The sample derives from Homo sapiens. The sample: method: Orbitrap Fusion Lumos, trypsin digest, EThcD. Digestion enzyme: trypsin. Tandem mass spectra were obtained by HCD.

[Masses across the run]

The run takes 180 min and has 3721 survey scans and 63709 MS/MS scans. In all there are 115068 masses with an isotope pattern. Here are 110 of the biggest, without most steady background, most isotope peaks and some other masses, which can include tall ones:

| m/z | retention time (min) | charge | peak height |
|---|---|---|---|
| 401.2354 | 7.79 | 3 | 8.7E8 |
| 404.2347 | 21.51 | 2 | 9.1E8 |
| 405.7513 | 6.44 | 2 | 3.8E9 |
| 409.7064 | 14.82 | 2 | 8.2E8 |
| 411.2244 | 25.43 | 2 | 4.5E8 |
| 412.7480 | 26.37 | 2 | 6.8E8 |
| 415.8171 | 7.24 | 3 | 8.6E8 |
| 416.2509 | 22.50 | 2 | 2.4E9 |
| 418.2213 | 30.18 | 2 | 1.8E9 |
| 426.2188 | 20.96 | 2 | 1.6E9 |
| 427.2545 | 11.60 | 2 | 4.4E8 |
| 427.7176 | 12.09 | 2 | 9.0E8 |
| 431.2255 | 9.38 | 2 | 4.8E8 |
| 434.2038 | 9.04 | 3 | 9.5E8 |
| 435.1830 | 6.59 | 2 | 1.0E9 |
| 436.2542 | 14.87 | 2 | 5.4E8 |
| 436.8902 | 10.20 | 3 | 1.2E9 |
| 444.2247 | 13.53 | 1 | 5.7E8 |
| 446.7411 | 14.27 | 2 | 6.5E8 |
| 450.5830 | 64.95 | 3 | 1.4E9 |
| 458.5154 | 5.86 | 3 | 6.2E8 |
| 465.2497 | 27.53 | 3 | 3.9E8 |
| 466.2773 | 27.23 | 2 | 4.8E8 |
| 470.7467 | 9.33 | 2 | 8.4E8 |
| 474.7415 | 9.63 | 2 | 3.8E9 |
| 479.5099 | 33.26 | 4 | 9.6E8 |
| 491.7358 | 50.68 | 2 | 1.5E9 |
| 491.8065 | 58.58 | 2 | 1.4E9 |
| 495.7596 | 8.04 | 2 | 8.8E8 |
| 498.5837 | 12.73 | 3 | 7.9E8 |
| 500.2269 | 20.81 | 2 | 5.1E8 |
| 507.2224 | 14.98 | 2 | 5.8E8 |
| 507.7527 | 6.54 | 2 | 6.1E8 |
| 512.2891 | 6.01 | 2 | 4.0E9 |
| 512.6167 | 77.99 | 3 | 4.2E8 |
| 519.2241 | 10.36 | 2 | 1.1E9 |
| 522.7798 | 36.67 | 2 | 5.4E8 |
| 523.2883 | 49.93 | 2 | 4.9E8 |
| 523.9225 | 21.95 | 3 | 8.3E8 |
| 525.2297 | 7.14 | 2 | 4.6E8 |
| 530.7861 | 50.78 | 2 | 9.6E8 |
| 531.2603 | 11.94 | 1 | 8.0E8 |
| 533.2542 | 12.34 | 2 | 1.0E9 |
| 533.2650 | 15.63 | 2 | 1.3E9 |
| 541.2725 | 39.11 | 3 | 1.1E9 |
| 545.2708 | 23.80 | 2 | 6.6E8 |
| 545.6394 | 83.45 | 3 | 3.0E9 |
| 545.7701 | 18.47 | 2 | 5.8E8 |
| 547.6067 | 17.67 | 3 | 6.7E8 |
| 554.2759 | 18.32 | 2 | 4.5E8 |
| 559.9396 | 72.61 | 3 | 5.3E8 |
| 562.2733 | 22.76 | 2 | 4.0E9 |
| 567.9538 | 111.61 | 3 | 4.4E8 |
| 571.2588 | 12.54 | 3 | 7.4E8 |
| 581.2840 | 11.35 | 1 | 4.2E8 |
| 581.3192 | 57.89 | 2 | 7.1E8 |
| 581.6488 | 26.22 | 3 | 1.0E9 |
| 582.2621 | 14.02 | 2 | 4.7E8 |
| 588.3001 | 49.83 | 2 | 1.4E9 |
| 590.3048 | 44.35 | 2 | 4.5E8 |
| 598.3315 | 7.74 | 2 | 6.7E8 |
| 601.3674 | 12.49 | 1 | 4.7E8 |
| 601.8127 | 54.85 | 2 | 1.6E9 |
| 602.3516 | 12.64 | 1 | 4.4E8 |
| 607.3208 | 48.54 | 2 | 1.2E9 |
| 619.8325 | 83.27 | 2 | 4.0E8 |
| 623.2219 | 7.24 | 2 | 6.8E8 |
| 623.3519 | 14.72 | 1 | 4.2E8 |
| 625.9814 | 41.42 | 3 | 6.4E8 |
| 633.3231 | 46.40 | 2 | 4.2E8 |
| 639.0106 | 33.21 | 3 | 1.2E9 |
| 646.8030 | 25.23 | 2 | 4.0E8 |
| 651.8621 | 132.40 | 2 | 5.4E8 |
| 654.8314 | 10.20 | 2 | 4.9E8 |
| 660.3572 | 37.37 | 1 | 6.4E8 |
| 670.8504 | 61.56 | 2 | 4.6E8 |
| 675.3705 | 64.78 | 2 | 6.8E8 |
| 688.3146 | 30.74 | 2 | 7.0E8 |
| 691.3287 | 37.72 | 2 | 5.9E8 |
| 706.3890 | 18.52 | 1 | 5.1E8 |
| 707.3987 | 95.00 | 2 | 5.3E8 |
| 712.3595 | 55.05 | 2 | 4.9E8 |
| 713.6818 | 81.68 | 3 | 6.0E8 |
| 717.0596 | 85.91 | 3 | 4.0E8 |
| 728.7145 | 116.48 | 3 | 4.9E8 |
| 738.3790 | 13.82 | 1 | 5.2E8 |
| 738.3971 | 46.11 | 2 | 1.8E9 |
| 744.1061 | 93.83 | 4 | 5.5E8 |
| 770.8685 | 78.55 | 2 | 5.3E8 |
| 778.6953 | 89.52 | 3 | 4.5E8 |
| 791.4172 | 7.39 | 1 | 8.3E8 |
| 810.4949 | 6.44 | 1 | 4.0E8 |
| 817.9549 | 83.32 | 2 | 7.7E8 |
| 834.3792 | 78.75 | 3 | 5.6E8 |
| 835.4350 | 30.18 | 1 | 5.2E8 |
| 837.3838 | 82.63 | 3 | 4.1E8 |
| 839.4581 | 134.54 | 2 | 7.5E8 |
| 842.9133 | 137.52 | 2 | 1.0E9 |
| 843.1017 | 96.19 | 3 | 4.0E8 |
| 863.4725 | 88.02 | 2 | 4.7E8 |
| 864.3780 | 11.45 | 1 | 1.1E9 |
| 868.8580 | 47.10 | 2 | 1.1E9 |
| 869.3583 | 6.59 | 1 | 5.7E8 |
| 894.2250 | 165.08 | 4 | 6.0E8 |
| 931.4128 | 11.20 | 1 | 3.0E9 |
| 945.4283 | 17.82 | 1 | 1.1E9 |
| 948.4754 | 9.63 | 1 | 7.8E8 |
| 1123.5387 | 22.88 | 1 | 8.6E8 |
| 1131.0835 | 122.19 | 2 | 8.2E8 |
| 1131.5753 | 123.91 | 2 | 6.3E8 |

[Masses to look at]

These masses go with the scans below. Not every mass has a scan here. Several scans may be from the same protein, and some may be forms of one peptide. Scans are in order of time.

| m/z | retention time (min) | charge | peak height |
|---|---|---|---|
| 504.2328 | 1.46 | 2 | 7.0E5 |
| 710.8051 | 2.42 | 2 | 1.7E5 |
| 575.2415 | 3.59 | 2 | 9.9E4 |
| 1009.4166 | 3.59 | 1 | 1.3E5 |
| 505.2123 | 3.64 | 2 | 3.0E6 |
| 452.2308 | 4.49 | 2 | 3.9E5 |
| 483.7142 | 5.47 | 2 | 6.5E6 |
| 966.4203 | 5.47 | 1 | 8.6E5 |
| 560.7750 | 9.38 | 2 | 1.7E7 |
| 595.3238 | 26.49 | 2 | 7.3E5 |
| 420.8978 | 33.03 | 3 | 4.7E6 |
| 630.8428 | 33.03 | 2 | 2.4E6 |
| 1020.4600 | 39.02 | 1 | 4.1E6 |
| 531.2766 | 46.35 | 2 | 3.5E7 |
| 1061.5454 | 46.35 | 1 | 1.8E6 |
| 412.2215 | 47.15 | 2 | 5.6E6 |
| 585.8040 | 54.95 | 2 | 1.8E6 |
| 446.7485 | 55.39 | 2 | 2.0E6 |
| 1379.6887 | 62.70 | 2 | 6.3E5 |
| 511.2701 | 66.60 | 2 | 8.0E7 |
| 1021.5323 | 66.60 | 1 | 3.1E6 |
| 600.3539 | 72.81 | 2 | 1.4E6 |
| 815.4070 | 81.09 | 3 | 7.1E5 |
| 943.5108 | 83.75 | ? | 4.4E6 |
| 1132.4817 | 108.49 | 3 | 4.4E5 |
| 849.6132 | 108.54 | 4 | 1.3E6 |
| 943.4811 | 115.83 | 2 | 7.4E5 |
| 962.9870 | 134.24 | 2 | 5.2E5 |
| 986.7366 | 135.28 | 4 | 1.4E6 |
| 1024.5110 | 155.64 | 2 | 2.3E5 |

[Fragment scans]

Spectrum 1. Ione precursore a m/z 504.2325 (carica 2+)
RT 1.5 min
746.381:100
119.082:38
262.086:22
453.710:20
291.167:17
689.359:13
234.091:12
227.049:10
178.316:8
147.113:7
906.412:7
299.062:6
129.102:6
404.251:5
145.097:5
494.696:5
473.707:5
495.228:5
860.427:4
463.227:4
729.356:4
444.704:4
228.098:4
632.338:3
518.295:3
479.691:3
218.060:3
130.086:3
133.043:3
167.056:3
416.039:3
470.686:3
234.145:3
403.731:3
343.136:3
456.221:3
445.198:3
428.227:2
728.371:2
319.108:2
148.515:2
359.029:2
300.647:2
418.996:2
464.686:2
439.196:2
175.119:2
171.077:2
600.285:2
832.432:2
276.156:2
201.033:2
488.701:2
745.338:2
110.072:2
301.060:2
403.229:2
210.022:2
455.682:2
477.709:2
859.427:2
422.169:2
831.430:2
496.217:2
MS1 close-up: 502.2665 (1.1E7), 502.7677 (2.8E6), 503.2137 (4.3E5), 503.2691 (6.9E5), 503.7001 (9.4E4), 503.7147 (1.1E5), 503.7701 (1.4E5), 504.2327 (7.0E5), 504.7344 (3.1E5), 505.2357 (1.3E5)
Interpretation: TC(cam)GGNNIGSK - 0.99
Assignments:
  746.381 y8
  262.086 b2
  453.710 y9++
  291.167 y3
  689.359 y7
  234.091 a2
  147.113 y1
  906.412 y9
  129.102 y1-H2O
  404.251 y4
  495.228 prec-H2O++
  729.356 y8-NH3
  444.704 y9-H2O++
  632.338 y6
  518.295 y5
  218.060 internal C(cam)G
  130.086 y1-NH3
  133.043 imm C(cam)
  234.145 y2
  343.136 internal GGNN
  445.198 y9-NH3++
  728.371 y8-H2O
  319.108 b3

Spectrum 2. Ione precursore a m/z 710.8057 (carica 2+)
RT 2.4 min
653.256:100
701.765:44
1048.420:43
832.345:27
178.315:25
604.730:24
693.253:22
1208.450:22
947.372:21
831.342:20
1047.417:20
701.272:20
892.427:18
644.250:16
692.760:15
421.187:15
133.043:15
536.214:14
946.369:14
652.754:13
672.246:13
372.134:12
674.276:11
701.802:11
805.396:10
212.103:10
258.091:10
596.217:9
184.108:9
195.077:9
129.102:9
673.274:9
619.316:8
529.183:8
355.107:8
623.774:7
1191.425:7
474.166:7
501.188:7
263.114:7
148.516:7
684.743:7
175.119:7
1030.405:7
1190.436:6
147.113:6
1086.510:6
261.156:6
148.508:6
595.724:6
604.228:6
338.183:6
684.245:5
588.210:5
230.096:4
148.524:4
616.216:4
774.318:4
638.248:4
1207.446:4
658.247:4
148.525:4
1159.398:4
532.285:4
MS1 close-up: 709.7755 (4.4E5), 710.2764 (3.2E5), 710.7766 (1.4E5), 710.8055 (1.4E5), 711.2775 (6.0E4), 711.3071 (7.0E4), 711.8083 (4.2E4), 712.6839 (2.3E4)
Interpretation: SSC(cam)GHSWSGGKDR - 0.90
Assignments:
  892.427 y8
  133.043 imm C(cam)
  701.802 prec-H2O++
  805.396 y7
  619.316 y6
  529.183 b5
  623.774 y11++
  501.188 a5
  175.119 y1
  1086.510 y10
  616.216 b6
  532.285 y5
Likely co-fragmented peptide: NPC(cam)TDGTHDC(cam)NK [z=2] - y1 147.113, b2 212.103, y2 261.156, b3 372.134, y3 421.187, y4 536.214, b5 588.210, y5 673.274, y6 774.318, y7 831.342, y8 946.369, y9 1047.417, y10 1207.446

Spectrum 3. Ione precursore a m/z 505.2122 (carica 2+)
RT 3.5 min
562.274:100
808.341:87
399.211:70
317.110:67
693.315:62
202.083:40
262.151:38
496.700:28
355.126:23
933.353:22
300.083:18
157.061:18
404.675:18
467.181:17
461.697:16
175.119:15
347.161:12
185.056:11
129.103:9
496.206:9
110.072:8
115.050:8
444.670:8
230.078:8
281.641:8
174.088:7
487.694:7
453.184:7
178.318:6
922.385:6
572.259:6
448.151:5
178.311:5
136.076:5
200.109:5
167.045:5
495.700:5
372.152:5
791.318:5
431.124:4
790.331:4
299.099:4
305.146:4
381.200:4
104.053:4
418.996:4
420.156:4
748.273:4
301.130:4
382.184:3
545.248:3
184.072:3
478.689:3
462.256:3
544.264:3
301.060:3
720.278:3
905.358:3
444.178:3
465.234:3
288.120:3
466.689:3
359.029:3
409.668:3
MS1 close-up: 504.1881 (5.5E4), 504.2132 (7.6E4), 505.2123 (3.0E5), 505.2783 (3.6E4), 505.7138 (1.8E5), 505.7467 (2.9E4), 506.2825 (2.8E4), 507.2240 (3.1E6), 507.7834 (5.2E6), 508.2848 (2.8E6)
Interpretation: SNDMYHSR - 0.99
Assignments:
  562.274 y4
  808.341 y6
  399.211 y3
  317.110 b3
  693.315 y5
  202.083 b2
  262.151 y2
  496.700 prec-NH3++
  300.083 b3-NH3
  404.675 y6++
  461.697 y7++
  175.119 y1
  347.161 y5++
  185.056 b2-NH3
  496.206 prec-H2O++
  110.072 imm H
  230.078 internal ND
  281.641 y4++
  174.088 a2
  453.184 y7-NH3++
  922.385 y7
  448.151 b4
  136.076 imm Y
  791.318 y6-NH3
  431.124 b4-NH3
  790.331 y6-H2O
  299.099 b3-H2O
  381.200 y3-H2O
  104.053 imm M
  420.156 a4
  748.273 b6
  301.130 internal YH
  382.184 y3-NH3
  545.248 y4-NH3
  184.072 b2-H2O
  544.264 y4-H2O
  720.278 a6
  905.358 y7-NH3

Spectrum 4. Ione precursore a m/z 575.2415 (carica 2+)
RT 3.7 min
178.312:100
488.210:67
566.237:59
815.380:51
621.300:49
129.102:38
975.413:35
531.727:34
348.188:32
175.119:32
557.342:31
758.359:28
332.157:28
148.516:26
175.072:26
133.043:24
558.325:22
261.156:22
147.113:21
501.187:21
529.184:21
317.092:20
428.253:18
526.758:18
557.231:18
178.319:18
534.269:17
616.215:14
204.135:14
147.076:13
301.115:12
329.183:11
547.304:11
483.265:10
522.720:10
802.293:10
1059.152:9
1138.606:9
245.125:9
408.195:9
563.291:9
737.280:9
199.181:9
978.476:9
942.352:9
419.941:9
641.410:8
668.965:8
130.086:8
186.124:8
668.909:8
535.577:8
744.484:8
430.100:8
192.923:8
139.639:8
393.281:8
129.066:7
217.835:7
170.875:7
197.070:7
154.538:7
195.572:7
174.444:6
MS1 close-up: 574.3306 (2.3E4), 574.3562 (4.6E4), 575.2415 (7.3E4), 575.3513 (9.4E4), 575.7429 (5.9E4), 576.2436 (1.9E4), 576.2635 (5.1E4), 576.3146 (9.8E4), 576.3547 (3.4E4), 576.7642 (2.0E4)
Compared with scan 2, this peptide measures about 271.13 Da lighter. Recurring here: scan 2's b5 and b6. Shifted by that mass: that scan's y5 to 261.156 (y3 here), y6 to 348.188 (y4 here), y7 to 534.269 (y5 here), y8 to 621.300 (y6 here), y10 to 815.380 (y8 here).
Interpretation: SSC(cam)GHSWSGGK - 0.99
Assignments:
  488.210 y9++
  566.237 prec-H2O++
  815.380 y8
  621.300 y6
  129.102 y1-H2O
  975.413 y9
  531.727 y10++
  348.188 y4
  758.359 y7
  175.072 b2
  133.043 imm C(cam)
  261.156 y3
  147.113 y1
  501.187 a5
  529.184 b5
  317.092 b3-H2O
  534.269 y5
  616.215 b6
  204.135 y2
  147.076 a2
  522.720 y10-H2O++
  802.293 b7
  408.195 y8++
  130.086 y1-NH3
  186.124 y2-H2O

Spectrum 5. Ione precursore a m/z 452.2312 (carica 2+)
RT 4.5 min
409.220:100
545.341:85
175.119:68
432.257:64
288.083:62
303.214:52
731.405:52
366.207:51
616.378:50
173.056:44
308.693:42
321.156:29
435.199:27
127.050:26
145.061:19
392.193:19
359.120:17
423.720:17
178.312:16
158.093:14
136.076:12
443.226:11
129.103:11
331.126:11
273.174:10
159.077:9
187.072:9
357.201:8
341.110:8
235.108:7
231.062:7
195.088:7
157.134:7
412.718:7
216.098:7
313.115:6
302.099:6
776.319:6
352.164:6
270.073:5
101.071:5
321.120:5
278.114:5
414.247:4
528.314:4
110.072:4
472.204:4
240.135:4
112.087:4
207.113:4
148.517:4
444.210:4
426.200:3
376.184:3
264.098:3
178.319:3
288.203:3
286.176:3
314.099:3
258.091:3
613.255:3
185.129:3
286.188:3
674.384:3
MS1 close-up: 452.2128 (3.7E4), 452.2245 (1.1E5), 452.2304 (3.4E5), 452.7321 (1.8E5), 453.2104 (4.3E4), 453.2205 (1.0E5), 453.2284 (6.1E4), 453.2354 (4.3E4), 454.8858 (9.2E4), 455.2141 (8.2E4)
Interpretation: GDDALEKR - 0.99
Assignments:
  545.341 y4
  175.119 y1
  432.257 y3
  288.083 b3
  303.214 y2
  731.405 y6
  366.207 y6++
  616.378 y5
  173.056 b2
  308.693 y5++
  145.061 a2
  359.120 b4
  423.720 y7++
  158.093 y1-NH3
  443.226 prec-H2O++
  331.126 a4
  273.174 y4++
  159.077 internal DA-CO
  187.072 internal DA
  357.201 y6-H2O++
  341.110 b4-H2O
  231.062 internal DD
  157.134 internal AL-CO
  302.099 internal DDA
  270.073 b3-H2O
  414.247 y3-H2O
  528.314 y4-NH3
  472.204 b5
  112.087 imm R-NH3
  444.210 a5
  185.129 internal AL
  286.188 y2-NH3

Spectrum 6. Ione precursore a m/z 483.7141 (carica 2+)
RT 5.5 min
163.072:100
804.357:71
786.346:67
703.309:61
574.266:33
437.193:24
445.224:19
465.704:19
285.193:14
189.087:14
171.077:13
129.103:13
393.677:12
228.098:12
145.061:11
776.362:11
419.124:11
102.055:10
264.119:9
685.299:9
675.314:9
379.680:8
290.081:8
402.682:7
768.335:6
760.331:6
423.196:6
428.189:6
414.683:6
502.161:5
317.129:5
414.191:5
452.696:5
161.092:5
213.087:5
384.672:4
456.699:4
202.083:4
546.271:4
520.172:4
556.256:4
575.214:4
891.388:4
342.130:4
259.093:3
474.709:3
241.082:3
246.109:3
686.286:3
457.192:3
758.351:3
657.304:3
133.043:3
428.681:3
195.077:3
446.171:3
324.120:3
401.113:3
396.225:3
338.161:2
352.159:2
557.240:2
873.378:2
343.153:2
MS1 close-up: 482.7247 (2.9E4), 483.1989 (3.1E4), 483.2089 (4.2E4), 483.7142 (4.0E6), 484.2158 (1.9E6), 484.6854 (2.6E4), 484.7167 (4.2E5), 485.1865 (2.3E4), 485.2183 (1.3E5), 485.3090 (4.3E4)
Interpretation: KGVC(cam)EETSG - 0.99
Assignments:
  163.072 y2
  804.357 b7
  786.346 b7-H2O
  703.309 b6
  574.266 b5
  437.193 b8-H2O++
  445.224 b4
  285.193 b3
  189.087 internal TS
  171.077 internal TS-H2O
  393.677 b7-H2O++
  145.061 y2-H2O
  776.362 a7
  419.124 internal C(cam)EE
  102.055 imm E
  264.119 y3
  685.299 b6-H2O
  675.314 a6
  290.081 internal C(cam)E
  402.682 b7++
  317.129 internal GVC(cam)
  161.092 internal TS-CO
  546.271 a5
  520.172 internal C(cam)EET
  556.256 b5-H2O
  891.388 b8
  259.093 internal EE
  474.709 prec-H2O++
  241.082 internal EE-H2O
  246.109 y3-H2O
  686.286 b6-NH3
  133.043 imm C(cam)
  446.171 internal GVC(cam)E
  401.113 internal C(cam)EE-H2O
  352.159 b6++
  557.240 b5-NH3
  873.378 b8-H2O
  343.153 b6-H2O++

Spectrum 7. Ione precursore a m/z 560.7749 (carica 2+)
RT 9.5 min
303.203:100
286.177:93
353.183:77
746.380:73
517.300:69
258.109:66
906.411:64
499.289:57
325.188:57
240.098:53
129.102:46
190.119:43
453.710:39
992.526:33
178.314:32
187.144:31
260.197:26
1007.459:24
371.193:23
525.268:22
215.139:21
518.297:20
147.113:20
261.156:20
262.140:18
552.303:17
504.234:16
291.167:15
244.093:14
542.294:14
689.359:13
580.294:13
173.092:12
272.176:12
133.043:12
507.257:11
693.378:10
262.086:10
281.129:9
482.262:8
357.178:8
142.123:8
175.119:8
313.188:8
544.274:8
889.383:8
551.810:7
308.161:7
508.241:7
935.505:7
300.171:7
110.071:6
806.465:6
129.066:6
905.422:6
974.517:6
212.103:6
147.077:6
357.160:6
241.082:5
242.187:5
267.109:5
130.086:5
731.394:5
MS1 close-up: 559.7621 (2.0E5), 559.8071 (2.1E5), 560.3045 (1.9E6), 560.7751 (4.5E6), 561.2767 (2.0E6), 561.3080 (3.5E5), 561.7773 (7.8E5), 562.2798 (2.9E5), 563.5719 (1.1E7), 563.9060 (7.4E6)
Relative to scan 1, this peptide measures about 113.08 Da heavier. Recurring here: that scan's y1, y3, y5, y7, y8, y9 and y9++.
Interpretation: ITC(cam)GGNNIGSK - 0.99
Assignments:
  746.380 y8
  906.411 y9
  129.102 y1-H2O
  453.710 y9++
  187.144 a2
  1007.459 y10
  215.139 b2
  518.297 y5
  147.113 y1
  504.234 y10++
  291.167 y3
  689.359 y7
  133.043 imm C(cam)
  889.383 y9-NH3
  308.161 y6-NH3++
  357.160 b3-H2O
  130.086 y1-NH3

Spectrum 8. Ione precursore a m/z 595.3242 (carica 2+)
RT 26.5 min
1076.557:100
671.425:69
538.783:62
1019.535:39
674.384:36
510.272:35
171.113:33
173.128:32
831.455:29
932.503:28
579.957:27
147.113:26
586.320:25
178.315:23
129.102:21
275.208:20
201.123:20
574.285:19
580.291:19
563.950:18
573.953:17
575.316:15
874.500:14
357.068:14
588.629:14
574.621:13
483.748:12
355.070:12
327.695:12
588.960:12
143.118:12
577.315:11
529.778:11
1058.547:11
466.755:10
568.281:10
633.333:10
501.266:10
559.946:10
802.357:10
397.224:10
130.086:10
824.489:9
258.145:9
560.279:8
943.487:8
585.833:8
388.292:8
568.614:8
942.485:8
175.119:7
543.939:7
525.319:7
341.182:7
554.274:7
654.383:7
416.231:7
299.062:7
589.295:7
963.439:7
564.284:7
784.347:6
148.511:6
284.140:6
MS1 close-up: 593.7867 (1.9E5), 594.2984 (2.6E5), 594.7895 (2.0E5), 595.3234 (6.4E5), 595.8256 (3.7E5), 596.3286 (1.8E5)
Interpretation: IGSTC(cam)PWLKK - 0.99
Assignments:
  1076.557 y9
  671.425 y5
  538.783 y9++
  1019.535 y8
  510.272 y8++
  171.113 b2
  831.455 y6
  932.503 y7
  147.113 y1
  586.320 prec-H2O++
  129.102 y1-H2O
  275.208 y2
  143.118 a2
  529.778 y9-H2O++
  1058.547 y9-H2O
  466.755 y7++
  501.266 y8-H2O++
  802.357 b7
  397.224 internal PWL
  130.086 y1-NH3
  258.145 b3
  388.292 y3
  525.319 internal PWLK
  341.182 b4-H2O
  416.231 y6++
  784.347 b7-H2O
  284.140 internal PW

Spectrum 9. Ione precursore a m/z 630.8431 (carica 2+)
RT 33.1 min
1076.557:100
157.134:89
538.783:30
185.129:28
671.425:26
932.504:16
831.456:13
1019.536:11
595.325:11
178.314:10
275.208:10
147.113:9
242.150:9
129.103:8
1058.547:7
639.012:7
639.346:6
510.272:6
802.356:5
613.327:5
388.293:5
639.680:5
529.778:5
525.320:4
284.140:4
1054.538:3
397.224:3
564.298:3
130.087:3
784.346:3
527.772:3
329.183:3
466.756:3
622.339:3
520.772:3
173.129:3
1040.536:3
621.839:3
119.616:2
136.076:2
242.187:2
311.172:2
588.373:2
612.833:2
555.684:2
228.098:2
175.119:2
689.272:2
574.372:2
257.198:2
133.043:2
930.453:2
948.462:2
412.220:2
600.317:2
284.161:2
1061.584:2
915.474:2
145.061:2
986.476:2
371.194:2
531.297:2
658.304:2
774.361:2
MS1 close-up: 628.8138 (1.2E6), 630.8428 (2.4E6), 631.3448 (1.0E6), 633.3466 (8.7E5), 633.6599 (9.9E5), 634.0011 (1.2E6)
Compared with scan 8, this peptide measures about 71.04 Da heavier. Shared peaks include scan 8's y5, y6, y7, y7++, y8, y8++, y9 and y9++. Moved by the same mass: that scan's b2 to 242.150 (b3 here), b3 to 329.183 (b4 here).
Interpretation: AIGSTC(cam)PWLKK - 0.99
Assignments:
  1076.557 y9
  157.134 a2
  538.783 y9++
  185.129 b2
  671.425 y5
  932.504 y7
  831.456 y6
  1019.536 y8
  595.325 y10++
  275.208 y2
  147.113 y1
  242.150 b3
  129.103 y1-H2O
  1058.547 y9-H2O
  510.272 y8++
  388.293 y3
  529.778 y9-H2O++
  525.320 internal PWLK
  284.140 internal PW
  397.224 internal PWL
  130.087 y1-NH3
  329.183 b4
  466.756 y7++
  622.339 prec-H2O++ 13C
  621.839 prec-H2O++
  242.187 internal LK
  311.172 b4-H2O
  574.372 y4
  257.198 y2-H2O
  133.043 imm C(cam)
  412.220 b5-H2O
  915.474 y7-NH3
  145.061 internal GS
  986.476 b9

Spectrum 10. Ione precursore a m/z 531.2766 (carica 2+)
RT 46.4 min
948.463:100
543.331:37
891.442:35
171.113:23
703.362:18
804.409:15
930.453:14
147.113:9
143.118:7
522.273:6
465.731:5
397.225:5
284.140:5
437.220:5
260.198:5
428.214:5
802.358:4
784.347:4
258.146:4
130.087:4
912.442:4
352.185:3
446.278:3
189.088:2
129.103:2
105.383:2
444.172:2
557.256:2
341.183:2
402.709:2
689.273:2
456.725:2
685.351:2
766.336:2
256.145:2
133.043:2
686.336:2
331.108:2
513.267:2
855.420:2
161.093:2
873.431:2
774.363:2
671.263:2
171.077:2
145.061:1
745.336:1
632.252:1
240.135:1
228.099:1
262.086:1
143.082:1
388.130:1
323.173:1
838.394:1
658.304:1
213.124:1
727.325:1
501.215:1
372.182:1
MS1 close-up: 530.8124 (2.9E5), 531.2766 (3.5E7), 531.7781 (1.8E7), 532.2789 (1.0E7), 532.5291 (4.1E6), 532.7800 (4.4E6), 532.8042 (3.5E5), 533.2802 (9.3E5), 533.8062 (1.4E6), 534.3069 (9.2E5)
Relative to scan 8, the neutral mass is about 128.10 Da lighter. Shared peaks include that scan's b2, b3, b7 and y1. Moved by the same mass, divided by the ion's charge: scan 8's y3 to 260.198 (y2 here), y5 to 543.331 (y4 here), y6 to 703.362 (y5 here), y6++ to 352.185 (y5++ here), y7 to 804.409 (y6 here).
Interpretation: IGSTC(cam)PWLK - 0.99
Assignments:
  948.463 y8
  543.331 y4
  891.442 y7
  171.113 b2
  703.362 y5
  804.409 y6
  930.453 y8-H2O
  147.113 y1
  143.118 a2
  522.273 prec-H2O++
  465.731 y8-H2O++
  397.225 internal PWL
  284.140 internal PW
  437.220 y7-H2O++
  260.198 y2
  802.358 b7
  784.347 b7-H2O
  258.146 b3
  130.087 y1-NH3
  352.185 y5++
  446.278 y3
  189.088 internal ST
  129.103 y1-H2O
  444.172 internal C(cam)PW
  557.256 internal C(cam)PWL
  341.183 b4-H2O
  402.709 y6++
  256.145 internal PW-CO
  133.043 imm C(cam)
  686.336 y5-NH3
  161.093 internal ST-CO
  873.431 y7-H2O
  774.363 a7
  171.077 internal ST-H2O
  145.061 internal GS
  240.135 b3-H2O
  262.086 internal TC(cam)
  501.215 b5-H2O

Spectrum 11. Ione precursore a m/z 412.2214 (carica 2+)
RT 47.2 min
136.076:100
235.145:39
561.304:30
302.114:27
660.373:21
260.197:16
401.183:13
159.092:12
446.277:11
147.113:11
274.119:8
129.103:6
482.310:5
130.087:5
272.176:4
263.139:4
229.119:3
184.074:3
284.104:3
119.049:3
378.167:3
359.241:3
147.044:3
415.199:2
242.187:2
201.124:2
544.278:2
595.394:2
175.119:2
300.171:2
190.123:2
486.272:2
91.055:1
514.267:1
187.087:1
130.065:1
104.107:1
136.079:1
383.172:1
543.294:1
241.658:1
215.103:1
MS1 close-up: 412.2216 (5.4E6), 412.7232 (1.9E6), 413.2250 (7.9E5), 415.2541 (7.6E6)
Interpretation: YVANLFP - 0.25; else YVANIFP - 0.25; else another sequence or form - 0.50
Assignments for the leading candidate:
  136.076 imm Y
  235.145 a2
  561.304 b5
  660.373 y6
  263.139 b2
  544.278 b5-NH3
  543.294 b5-H2O

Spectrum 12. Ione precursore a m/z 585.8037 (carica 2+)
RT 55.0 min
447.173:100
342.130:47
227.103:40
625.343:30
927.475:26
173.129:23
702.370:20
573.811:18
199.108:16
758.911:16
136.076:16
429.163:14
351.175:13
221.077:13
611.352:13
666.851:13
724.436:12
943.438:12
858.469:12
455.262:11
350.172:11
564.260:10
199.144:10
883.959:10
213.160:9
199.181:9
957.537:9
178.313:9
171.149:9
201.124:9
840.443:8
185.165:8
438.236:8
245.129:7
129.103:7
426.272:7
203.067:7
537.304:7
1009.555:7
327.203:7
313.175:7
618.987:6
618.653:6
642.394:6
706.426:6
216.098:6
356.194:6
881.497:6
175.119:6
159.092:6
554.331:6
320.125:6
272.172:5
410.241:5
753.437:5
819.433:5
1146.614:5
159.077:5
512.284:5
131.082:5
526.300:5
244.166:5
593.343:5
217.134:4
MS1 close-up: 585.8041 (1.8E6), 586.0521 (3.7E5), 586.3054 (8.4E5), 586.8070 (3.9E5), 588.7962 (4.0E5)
Interpretation: VVAQGVGIPEDS - 0.98
Assignments:
  447.173 y4
  342.130 internal PED
  429.163 y4-H2O
  221.077 y2
  611.352 b7
  724.436 b8
  455.262 b5
  199.144 b2
  171.149 a2
  438.236 b5-NH3
  203.067 y2-H2O
  537.304 b6-NH3
  327.203 internal GVGI
  706.426 b8-H2O
  356.194 internal VAQG
  554.331 b6
  593.343 b7-H2O

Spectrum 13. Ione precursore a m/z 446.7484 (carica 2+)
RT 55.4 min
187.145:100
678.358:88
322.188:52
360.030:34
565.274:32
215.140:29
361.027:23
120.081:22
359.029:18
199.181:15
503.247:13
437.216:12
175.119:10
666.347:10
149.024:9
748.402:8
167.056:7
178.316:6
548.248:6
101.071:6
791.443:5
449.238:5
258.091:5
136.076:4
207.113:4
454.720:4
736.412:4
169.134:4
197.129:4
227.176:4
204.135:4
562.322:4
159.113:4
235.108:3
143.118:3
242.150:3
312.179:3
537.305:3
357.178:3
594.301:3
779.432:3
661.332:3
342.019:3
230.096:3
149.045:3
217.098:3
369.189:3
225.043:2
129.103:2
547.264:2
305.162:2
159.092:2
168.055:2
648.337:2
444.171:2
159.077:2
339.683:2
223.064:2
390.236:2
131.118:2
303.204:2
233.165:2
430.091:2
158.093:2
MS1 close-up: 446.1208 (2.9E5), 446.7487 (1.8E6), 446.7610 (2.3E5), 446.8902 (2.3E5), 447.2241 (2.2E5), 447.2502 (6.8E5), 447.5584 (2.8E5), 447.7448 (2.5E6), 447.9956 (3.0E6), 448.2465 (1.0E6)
Interpretation: TLLQDFR - 0.99
Assignments:
  187.145 a2
  678.358 y5
  322.188 y2
  565.274 y4
  215.140 b2
  120.081 imm F
  199.181 internal LL-CO
  437.216 y3
  175.119 y1
  548.248 y4-NH3
  101.071 imm Q
  791.443 y6
  197.129 b2-H2O
  227.176 internal LL
  242.150 internal LQ
  357.178 internal LQD
  661.332 y5-NH3
  547.264 y4-H2O
  305.162 y2-NH3
  339.683 y5++
  158.093 y1-NH3

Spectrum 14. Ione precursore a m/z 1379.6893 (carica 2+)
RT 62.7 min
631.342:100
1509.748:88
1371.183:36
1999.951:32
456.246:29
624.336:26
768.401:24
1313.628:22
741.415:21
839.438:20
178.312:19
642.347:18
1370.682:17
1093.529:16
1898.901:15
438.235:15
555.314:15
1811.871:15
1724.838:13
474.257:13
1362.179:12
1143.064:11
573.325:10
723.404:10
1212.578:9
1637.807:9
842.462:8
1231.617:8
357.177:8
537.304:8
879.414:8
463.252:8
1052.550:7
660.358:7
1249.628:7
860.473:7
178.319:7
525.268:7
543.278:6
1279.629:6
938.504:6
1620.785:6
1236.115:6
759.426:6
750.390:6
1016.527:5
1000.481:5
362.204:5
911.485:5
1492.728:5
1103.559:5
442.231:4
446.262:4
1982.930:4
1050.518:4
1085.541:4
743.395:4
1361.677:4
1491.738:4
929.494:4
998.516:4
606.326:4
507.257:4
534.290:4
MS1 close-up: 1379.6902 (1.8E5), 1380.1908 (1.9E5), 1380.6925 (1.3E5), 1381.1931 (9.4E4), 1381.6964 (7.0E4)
Interpretation: SLSSVVSVTSSSQPVTC(cam)NVAHPATNTK - 0.99
Assignments:
  631.342 y6
  1509.748 y14
  1371.183 prec-NH3++
  1999.951 y19
  456.246 b5-H2O
  768.401 y7
  1313.628 y12
  741.415 b8-H2O
  839.438 y8
  642.347 b7-H2O
  1370.682 prec-H2O++
  1093.529 y21++
  1898.901 y18
  555.314 b6-H2O
  1811.871 y17
  1724.838 y16
  474.257 b5
  1143.064 y22++
  573.325 b6
  1212.578 y11
  1637.807 y15
  842.462 b9-H2O
  1231.617 b13-H2O
  357.177 b4-H2O
  463.252 y4
  1052.550 y10
  660.358 b7
  1249.628 b13
  860.473 b9
  1279.629 y25++
  938.504 y9
  1620.785 y15-NH3
  1236.115 y24++
  759.426 b8
  750.390 y7-H2O
  1016.527 b11-H2O
  1000.481 y19++
  362.204 y3
  1492.728 y14-NH3
  1103.559 b12-H2O
  446.262 a5
  1982.930 y19-NH3
  1491.738 y14-H2O
  929.494 b10-H2O
  534.290 y5

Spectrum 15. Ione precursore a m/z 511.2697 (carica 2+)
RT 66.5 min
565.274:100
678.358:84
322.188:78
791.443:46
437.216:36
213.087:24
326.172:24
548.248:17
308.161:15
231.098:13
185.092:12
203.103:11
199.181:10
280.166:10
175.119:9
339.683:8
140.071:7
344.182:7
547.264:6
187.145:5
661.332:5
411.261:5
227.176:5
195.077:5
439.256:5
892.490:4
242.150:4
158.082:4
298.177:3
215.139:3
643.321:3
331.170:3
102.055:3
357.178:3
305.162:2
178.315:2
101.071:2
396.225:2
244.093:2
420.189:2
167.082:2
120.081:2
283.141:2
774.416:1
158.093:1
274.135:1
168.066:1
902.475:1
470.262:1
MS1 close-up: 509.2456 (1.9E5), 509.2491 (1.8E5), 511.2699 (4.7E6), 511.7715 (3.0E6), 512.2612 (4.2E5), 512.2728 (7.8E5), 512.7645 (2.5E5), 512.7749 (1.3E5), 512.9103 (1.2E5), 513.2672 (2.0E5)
Compared with scan 13, this peptide measures about 129.04 Da heavier. The peaks in common include scan 13's y1, y2, y3, y4, y5, y5++ and y6. Moved by the same mass: scan 13's b2 to 344.182 (b3 here).
Interpretation: ETLLQDFR - 0.99
Assignments:
  565.274 y4
  678.358 y5
  322.188 y2
  791.443 y6
  437.216 y3
  213.087 b2-H2O
  326.172 b3-H2O
  548.248 y4-NH3
  231.098 b2
  203.103 a2
  199.181 internal LL-CO
  175.119 y1
  339.683 y5++
  344.182 b3
  547.264 y4-H2O
  187.145 internal TL-CO
  661.332 y5-NH3
  227.176 internal LL
  439.256 b4-H2O
  892.490 y7
  242.150 internal LQ
  215.139 internal TL
  331.170 y5-NH3++
  102.055 a1
  357.178 internal LQD
  305.162 y2-NH3
  101.071 imm Q
  396.225 y6++
  244.093 internal QD
  420.189 y3-NH3
  120.081 imm F
  283.141 y4++
  774.416 y6-NH3
  158.093 y1-NH3
  274.135 y4-H2O++
  470.262 internal LLQD

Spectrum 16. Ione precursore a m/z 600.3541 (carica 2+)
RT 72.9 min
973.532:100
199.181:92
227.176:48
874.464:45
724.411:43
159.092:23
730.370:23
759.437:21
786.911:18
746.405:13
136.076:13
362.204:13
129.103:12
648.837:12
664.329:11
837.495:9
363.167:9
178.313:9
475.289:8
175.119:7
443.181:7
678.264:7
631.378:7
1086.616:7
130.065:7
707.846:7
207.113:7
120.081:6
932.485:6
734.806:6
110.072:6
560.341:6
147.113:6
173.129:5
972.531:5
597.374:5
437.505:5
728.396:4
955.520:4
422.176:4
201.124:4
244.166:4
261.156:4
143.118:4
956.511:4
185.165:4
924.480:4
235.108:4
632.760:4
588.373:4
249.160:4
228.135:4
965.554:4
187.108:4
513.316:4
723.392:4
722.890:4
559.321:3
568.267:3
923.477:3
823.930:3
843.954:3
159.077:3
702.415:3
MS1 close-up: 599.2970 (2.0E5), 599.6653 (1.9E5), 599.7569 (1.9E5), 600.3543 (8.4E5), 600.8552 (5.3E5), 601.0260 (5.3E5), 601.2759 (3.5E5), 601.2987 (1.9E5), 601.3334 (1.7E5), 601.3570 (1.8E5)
Interpretation: LIVDGNLLTNK - 0.99
Assignments:
  973.532 y9
  199.181 a2
  227.176 b2
  874.464 y8
  759.437 y7
  362.204 y3
  129.103 y1-H2O
  475.289 y4
  1086.616 y10
  147.113 y1
  955.520 y9-H2O
  261.156 y2
  956.511 y9-NH3
  588.373 y5
  228.135 internal NL
  702.415 y6
Likely co-fragmented peptide: KAC(cam)AHWSGHC(cam)C(cam)LWDASVQVK [z=4] - y5 560.341, b5 568.267, y6 631.378, y7 746.405, y8 932.485

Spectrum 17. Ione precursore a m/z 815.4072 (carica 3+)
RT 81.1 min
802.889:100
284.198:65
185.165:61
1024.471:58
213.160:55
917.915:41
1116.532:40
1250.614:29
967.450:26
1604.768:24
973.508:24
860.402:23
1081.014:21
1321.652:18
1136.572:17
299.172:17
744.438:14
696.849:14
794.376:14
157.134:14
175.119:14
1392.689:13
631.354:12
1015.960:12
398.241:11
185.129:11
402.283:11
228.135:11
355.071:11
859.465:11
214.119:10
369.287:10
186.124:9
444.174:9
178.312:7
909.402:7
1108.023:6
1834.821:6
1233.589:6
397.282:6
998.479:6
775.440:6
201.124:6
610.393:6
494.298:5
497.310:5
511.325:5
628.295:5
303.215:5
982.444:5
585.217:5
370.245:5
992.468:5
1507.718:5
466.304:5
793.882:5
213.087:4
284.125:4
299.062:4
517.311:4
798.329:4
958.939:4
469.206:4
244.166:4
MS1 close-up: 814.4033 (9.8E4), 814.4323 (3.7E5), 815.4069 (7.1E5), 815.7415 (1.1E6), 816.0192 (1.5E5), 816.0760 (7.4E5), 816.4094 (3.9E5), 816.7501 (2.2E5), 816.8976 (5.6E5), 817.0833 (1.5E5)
Interpretation: VIAINVDDPDAANYNDINDVKR - 0.99
Assignments:
  802.889 y14++
  284.198 b3
  185.165 a2
  1024.471 y18++
  213.160 b2
  917.915 y16++
  1116.532 y20++
  1250.614 y10
  967.450 y17++
  1604.768 y14
  973.508 y8
  860.402 y15++
  1081.014 y19++
  1321.652 y11
  1136.572 y9
  299.172 internal AIN
  744.438 y6
  696.849 y12++
  794.376 y14-NH3++
  157.134 internal IA-CO
  175.119 y1
  1392.689 y12
  631.354 y5
  1015.960 y18-NH3++
  398.241 internal AINV
  185.129 internal IA
  402.283 y3
  228.135 internal IN
  859.465 y7
  214.119 internal NV
  369.287 a4
  186.124 internal NV-CO
  444.174 internal NVDD
  909.402 y16-NH3++
  1108.023 y20-NH3++
  1834.821 y16
  1233.589 y10-NH3
  397.282 b4
  610.393 b6
  494.298 b5-NH3
  511.325 b5
  303.215 y2
  1507.718 y13
  793.882 y14-H2O++
  213.087 internal DP
  284.125 internal PDA
  517.311 y4
  958.939 y17-NH3++
  469.206 internal PDAAN

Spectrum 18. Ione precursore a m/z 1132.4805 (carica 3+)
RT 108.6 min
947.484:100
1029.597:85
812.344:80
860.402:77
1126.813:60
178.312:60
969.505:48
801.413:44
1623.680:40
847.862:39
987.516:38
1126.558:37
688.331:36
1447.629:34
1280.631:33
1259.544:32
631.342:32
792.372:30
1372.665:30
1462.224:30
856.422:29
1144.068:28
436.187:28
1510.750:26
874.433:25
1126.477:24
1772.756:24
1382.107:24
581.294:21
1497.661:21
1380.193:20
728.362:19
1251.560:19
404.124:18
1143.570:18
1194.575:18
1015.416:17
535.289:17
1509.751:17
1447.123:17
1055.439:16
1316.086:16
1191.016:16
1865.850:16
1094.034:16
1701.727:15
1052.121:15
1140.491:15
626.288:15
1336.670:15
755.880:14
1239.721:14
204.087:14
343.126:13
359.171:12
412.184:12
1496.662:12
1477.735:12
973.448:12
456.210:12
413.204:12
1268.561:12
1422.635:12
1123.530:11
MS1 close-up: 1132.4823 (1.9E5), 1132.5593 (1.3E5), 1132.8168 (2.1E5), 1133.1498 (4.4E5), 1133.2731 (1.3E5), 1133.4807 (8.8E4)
Interpretation: ENC(cam)VMMLHTGLWNDAPC(cam)DSEKDGWIC(cam)EK - 0.90
Assignments:
  812.344 y13++
  1126.813 prec-NH3+++
  1623.680 y13
  847.862 y14++
  1447.629 y24++ 13C
  1259.544 y21++
  792.372 y6
  436.187 y3
  1126.477 prec-H2O+++
  1772.756 b15
  1251.560 y10
  404.124 b3
  1015.416 b8
  1447.123 y24++
  1055.439 y17++
  1316.086 y22++
  1191.016 y20++
  1701.727 b14
  1140.491 y19++
  626.288 y10++
  359.171 y5-H2O++
  1496.662 y25++
  1268.561 b11-H2O

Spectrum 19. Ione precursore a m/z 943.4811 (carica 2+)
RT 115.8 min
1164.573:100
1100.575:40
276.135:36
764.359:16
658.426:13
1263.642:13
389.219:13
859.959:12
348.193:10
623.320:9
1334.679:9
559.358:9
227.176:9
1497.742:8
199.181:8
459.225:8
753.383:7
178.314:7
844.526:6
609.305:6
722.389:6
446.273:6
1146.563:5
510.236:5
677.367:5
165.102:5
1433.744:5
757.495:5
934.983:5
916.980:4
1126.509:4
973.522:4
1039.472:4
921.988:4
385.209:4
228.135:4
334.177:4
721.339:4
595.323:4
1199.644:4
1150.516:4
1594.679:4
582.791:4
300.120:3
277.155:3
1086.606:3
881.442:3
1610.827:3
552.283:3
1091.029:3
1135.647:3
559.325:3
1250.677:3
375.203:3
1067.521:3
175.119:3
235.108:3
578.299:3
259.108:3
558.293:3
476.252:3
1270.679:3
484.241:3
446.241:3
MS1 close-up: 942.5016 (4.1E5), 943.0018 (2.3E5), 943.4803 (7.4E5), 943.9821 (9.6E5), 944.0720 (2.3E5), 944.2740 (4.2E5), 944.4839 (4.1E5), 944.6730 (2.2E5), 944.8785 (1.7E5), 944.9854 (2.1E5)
Interpretation: FQIYAVPWQGTM(ox)TLSK - 0.99
Assignments:
  1164.573 y10
  1100.575 y10-CH4SO
  276.135 b2
  1263.642 y11
  389.219 b3
  348.193 internal IYA
  623.320 b5
  1334.679 y12
  1497.742 y13
  753.383 y7
  722.389 b6
  1146.563 y10-H2O
  1433.744 y13-CH4SO
  334.177 internal YAV
  595.323 a5
  1199.644 y11-CH4SO
  582.791 y10++
  277.155 internal IY
  881.442 y8
  1610.827 y14
  552.283 b4
  1067.521 y9
  235.108 internal YA
  259.108 b2-NH3
  476.252 internal QIYA
  1270.679 y12-CH4SO

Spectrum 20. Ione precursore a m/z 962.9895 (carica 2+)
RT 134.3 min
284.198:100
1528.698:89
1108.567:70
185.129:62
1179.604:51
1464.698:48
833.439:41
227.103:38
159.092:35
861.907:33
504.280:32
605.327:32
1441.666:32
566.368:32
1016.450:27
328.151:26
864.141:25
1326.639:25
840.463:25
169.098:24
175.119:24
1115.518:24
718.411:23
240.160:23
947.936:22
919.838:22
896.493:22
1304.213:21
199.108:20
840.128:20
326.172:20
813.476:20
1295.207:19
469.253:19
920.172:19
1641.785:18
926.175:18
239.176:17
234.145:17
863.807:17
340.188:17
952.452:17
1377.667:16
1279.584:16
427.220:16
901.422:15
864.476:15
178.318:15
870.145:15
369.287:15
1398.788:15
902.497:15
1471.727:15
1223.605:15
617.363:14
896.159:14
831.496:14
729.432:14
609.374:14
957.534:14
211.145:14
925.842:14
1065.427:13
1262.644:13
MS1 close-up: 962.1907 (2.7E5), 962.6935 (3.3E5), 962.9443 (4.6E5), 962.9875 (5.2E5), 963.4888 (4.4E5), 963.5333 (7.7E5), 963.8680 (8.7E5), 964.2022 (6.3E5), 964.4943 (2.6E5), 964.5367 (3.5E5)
Interpretation: IAVISDM(ox)AFQN(deam)LTSLER - 0.99
Assignments:
  284.198 b3
  1528.698 y13
  1108.567 y9
  185.129 b2
  1179.604 y10
  1464.698 y13-CH4SO
  833.439 y7
  504.280 y4
  605.327 y5
  1441.666 y12
  1326.639 y11
  175.119 y1
  718.411 y6
  1641.785 y14
  1377.667 y12-CH4SO
  1262.644 y11-CH4SO

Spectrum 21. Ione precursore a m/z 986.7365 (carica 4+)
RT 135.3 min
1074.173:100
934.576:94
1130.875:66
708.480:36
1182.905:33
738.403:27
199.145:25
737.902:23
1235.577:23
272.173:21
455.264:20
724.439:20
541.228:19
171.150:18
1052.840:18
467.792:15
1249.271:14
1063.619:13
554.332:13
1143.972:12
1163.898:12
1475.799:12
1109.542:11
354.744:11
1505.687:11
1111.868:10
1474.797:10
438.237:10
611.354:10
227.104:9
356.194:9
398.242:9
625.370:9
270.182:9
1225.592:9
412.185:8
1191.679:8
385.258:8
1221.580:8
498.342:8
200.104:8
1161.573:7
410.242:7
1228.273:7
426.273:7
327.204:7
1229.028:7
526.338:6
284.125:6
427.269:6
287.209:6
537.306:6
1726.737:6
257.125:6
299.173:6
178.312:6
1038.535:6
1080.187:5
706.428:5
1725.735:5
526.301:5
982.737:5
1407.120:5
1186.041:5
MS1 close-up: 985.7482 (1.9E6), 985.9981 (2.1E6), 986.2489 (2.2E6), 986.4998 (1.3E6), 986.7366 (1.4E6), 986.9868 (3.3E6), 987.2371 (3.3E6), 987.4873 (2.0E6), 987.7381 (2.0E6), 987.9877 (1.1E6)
Interpretation: VVAQGVGIPEDSIFTM(ox)ADRGEC(cam)VPGEQEPEPILIPR, carrying a sodium ion in place of a proton (+21.982 Da) at an undetermined site - 0.35; else another sequence or form - 0.65
Assignments:
  1074.173 y28+++
  934.576 y8
  1130.875 y30+++
  708.480 y6
  1182.905 y32+++
  738.403 y13++ 13C
  199.145 b2
  737.902 y13++
  1235.577 b23++
  272.173 y2
  455.264 b5
  724.439 b8
  541.228 internal PGEQE
  171.150 a2
  467.792 y8++
  1249.271 y34+++
  1063.619 y9
  554.332 b6
  1163.898 y31+++
  1475.799 y13 13C
  354.744 y6++
  1505.687 b28++
  1111.868 y29+++
  1474.797 y13
  438.237 b5-NH3
  611.354 b7
  227.104 internal PE
  356.194 internal VAQG
  398.242 b4
  270.182 b3
  1225.592 y33+++
  412.185 internal PGEQ
  1191.679 y10
  385.258 y3
  498.342 y4
  200.104 internal AQ
  327.204 internal GVGI
  526.338 a6
  284.125 internal PGE
  427.269 a5
  537.306 b6-NH3
  257.125 internal AQG
  299.173 internal VAQ
  1038.535 y18++
  706.428 b8-H2O
  1186.041 b22++

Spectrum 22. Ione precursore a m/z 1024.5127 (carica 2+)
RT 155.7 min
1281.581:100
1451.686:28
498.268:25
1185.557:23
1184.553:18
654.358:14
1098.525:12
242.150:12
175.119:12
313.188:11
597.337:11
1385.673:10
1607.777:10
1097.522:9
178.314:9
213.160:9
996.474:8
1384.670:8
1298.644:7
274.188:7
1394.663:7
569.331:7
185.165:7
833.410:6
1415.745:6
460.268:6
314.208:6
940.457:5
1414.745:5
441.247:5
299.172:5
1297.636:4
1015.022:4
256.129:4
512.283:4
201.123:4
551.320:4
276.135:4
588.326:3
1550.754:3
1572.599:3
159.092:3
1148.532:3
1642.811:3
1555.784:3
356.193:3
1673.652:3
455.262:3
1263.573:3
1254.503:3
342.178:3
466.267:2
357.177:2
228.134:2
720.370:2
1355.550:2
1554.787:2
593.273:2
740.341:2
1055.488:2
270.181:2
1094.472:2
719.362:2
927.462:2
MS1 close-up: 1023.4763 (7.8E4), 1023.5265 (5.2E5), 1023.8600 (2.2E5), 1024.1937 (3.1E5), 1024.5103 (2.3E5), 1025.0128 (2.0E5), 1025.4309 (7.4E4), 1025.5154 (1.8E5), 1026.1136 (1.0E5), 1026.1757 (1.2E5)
Interpretation: (carb)-VVAQGVGIPEDSIFTMADR - 0.90
Assignments:
  1281.581 y11
  1451.686 y13
  498.268 b5
  654.358 b7
  242.150 b2
  175.119 y1
  313.188 b3
  597.337 b6
  1607.777 y15
  1394.663 y12
  940.457 y8
  441.247 b4
  299.172 internal VAQ
  201.123 internal SI
  1550.754 y14
  356.193 internal VAQG
  1263.573 y11-H2O
  342.178 internal QGVG
  593.273 y5
  740.341 y6
  1055.488 y9
  270.181 internal VGI

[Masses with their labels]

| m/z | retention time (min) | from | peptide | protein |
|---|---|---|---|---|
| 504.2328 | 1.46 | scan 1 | TC(cam)GGNNIGSK | IGLV3-21 (or a close relative) |
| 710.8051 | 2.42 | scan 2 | SSC(cam)GHSWSGGKDR | FLG2, a contaminant |
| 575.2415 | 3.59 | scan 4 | SSC(cam)GHSWSGGK | FLG2, a contaminant |
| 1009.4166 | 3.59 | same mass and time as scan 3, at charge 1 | SNDMYHSR | CST3 |
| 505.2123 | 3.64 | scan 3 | SNDMYHSR | CST3 |
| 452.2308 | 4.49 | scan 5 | GDDALEKR | PSAT1 |
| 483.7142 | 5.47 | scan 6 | KGVC(cam)EETSG | AMBP |
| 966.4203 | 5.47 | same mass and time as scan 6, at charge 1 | KGVC(cam)EETSG | AMBP |
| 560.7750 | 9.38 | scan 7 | ITC(cam)GGNNIGSK | IGLV3-21 (or a close relative) |
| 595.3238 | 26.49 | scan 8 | IGSTC(cam)PWLKK | AMBP |
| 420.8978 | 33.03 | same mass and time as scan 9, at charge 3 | AIGSTC(cam)PWLKK | AMBP |
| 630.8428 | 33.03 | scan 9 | AIGSTC(cam)PWLKK | AMBP |
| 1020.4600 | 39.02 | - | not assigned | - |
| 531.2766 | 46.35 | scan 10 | IGSTC(cam)PWLK | AMBP |
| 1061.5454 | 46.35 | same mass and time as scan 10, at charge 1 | IGSTC(cam)PWLK | AMBP |
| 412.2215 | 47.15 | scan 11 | YVANLFP (only a guess) | PPA1 (or a close relative), if the peptide is right |
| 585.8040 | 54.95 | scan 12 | VVAQGVGIPEDS | AMBP |
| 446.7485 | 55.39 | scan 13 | TLLQDFR | AMBP |
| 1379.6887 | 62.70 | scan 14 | SLSSVVSVTSSSQPVTC(cam)NVAHPATNTK | - |
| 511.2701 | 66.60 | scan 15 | ETLLQDFR | AMBP |
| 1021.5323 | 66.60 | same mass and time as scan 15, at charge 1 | ETLLQDFR | AMBP |
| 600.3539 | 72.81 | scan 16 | LIVDGNLLTNK | FLRT2 |
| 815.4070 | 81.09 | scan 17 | VIAINVDDPDAANYNDINDVKR | PPA1 |
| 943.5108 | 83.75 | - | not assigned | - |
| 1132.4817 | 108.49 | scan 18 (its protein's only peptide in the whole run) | ENC(cam)VMMLHTGLWNDAPC(cam)DSEKDGWIC(cam)EK | CLEC4G (rests on one peptide) |
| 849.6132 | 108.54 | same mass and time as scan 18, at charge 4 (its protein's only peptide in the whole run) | ENC(cam)VMMLHTGLWNDAPC(cam)DSEKDGWIC(cam)EK | CLEC4G (rests on one peptide) |
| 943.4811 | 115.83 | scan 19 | FQIYAVPWQGTM(ox)TLSK | CST3 |
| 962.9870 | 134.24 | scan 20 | IAVISDM(ox)AFQN(deam)LTSLER | FLRT2 |
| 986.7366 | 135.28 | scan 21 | VVAQGVGIPEDSIFTM(ox)ADRGEC(cam)VPGEQEPEPILIPR with a sodium ion in place of a proton (+21.982 Da) (unlocalised) (only a guess) | AMBP, if the peptide is right |
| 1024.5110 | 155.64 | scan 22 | (carb)-VVAQGVGIPEDSIFTMADR | AMBP |

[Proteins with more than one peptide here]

- Scans 1 and 7: 2 peptides of Immunoglobulin lambda variable 3-21 (IGLV3-21, P80748). These scans cover residues 39-49 of its 117 residues. Each could also come from a close relative.
- Scans 2 and 4: 2 peptides of Filaggrin-2 (FLG2, Q5D862), a common contaminant. These scans cover residues 184-196 of its 2391 residues.
- Scans 3 and 19: 2 peptides of Cystatin-C (CST3, P01034). These scans cover residues 64-71 and 125-140 of its 146 residues.
- Scans 6, 8, 9, 10, 12, 13, 15 and 22: 8 peptides of Protein AMBP (AMBP, P02760). These scans cover residues 48-58, 88-96 and 159-185 of its 352 residues. Scan 21 may belong here too.
- Scans 16 and 20: 2 peptides of Leucine-rich repeat transmembrane protein FLRT2 (FLRT2, O43155). These scans cover residues 192-219 of its 660 residues.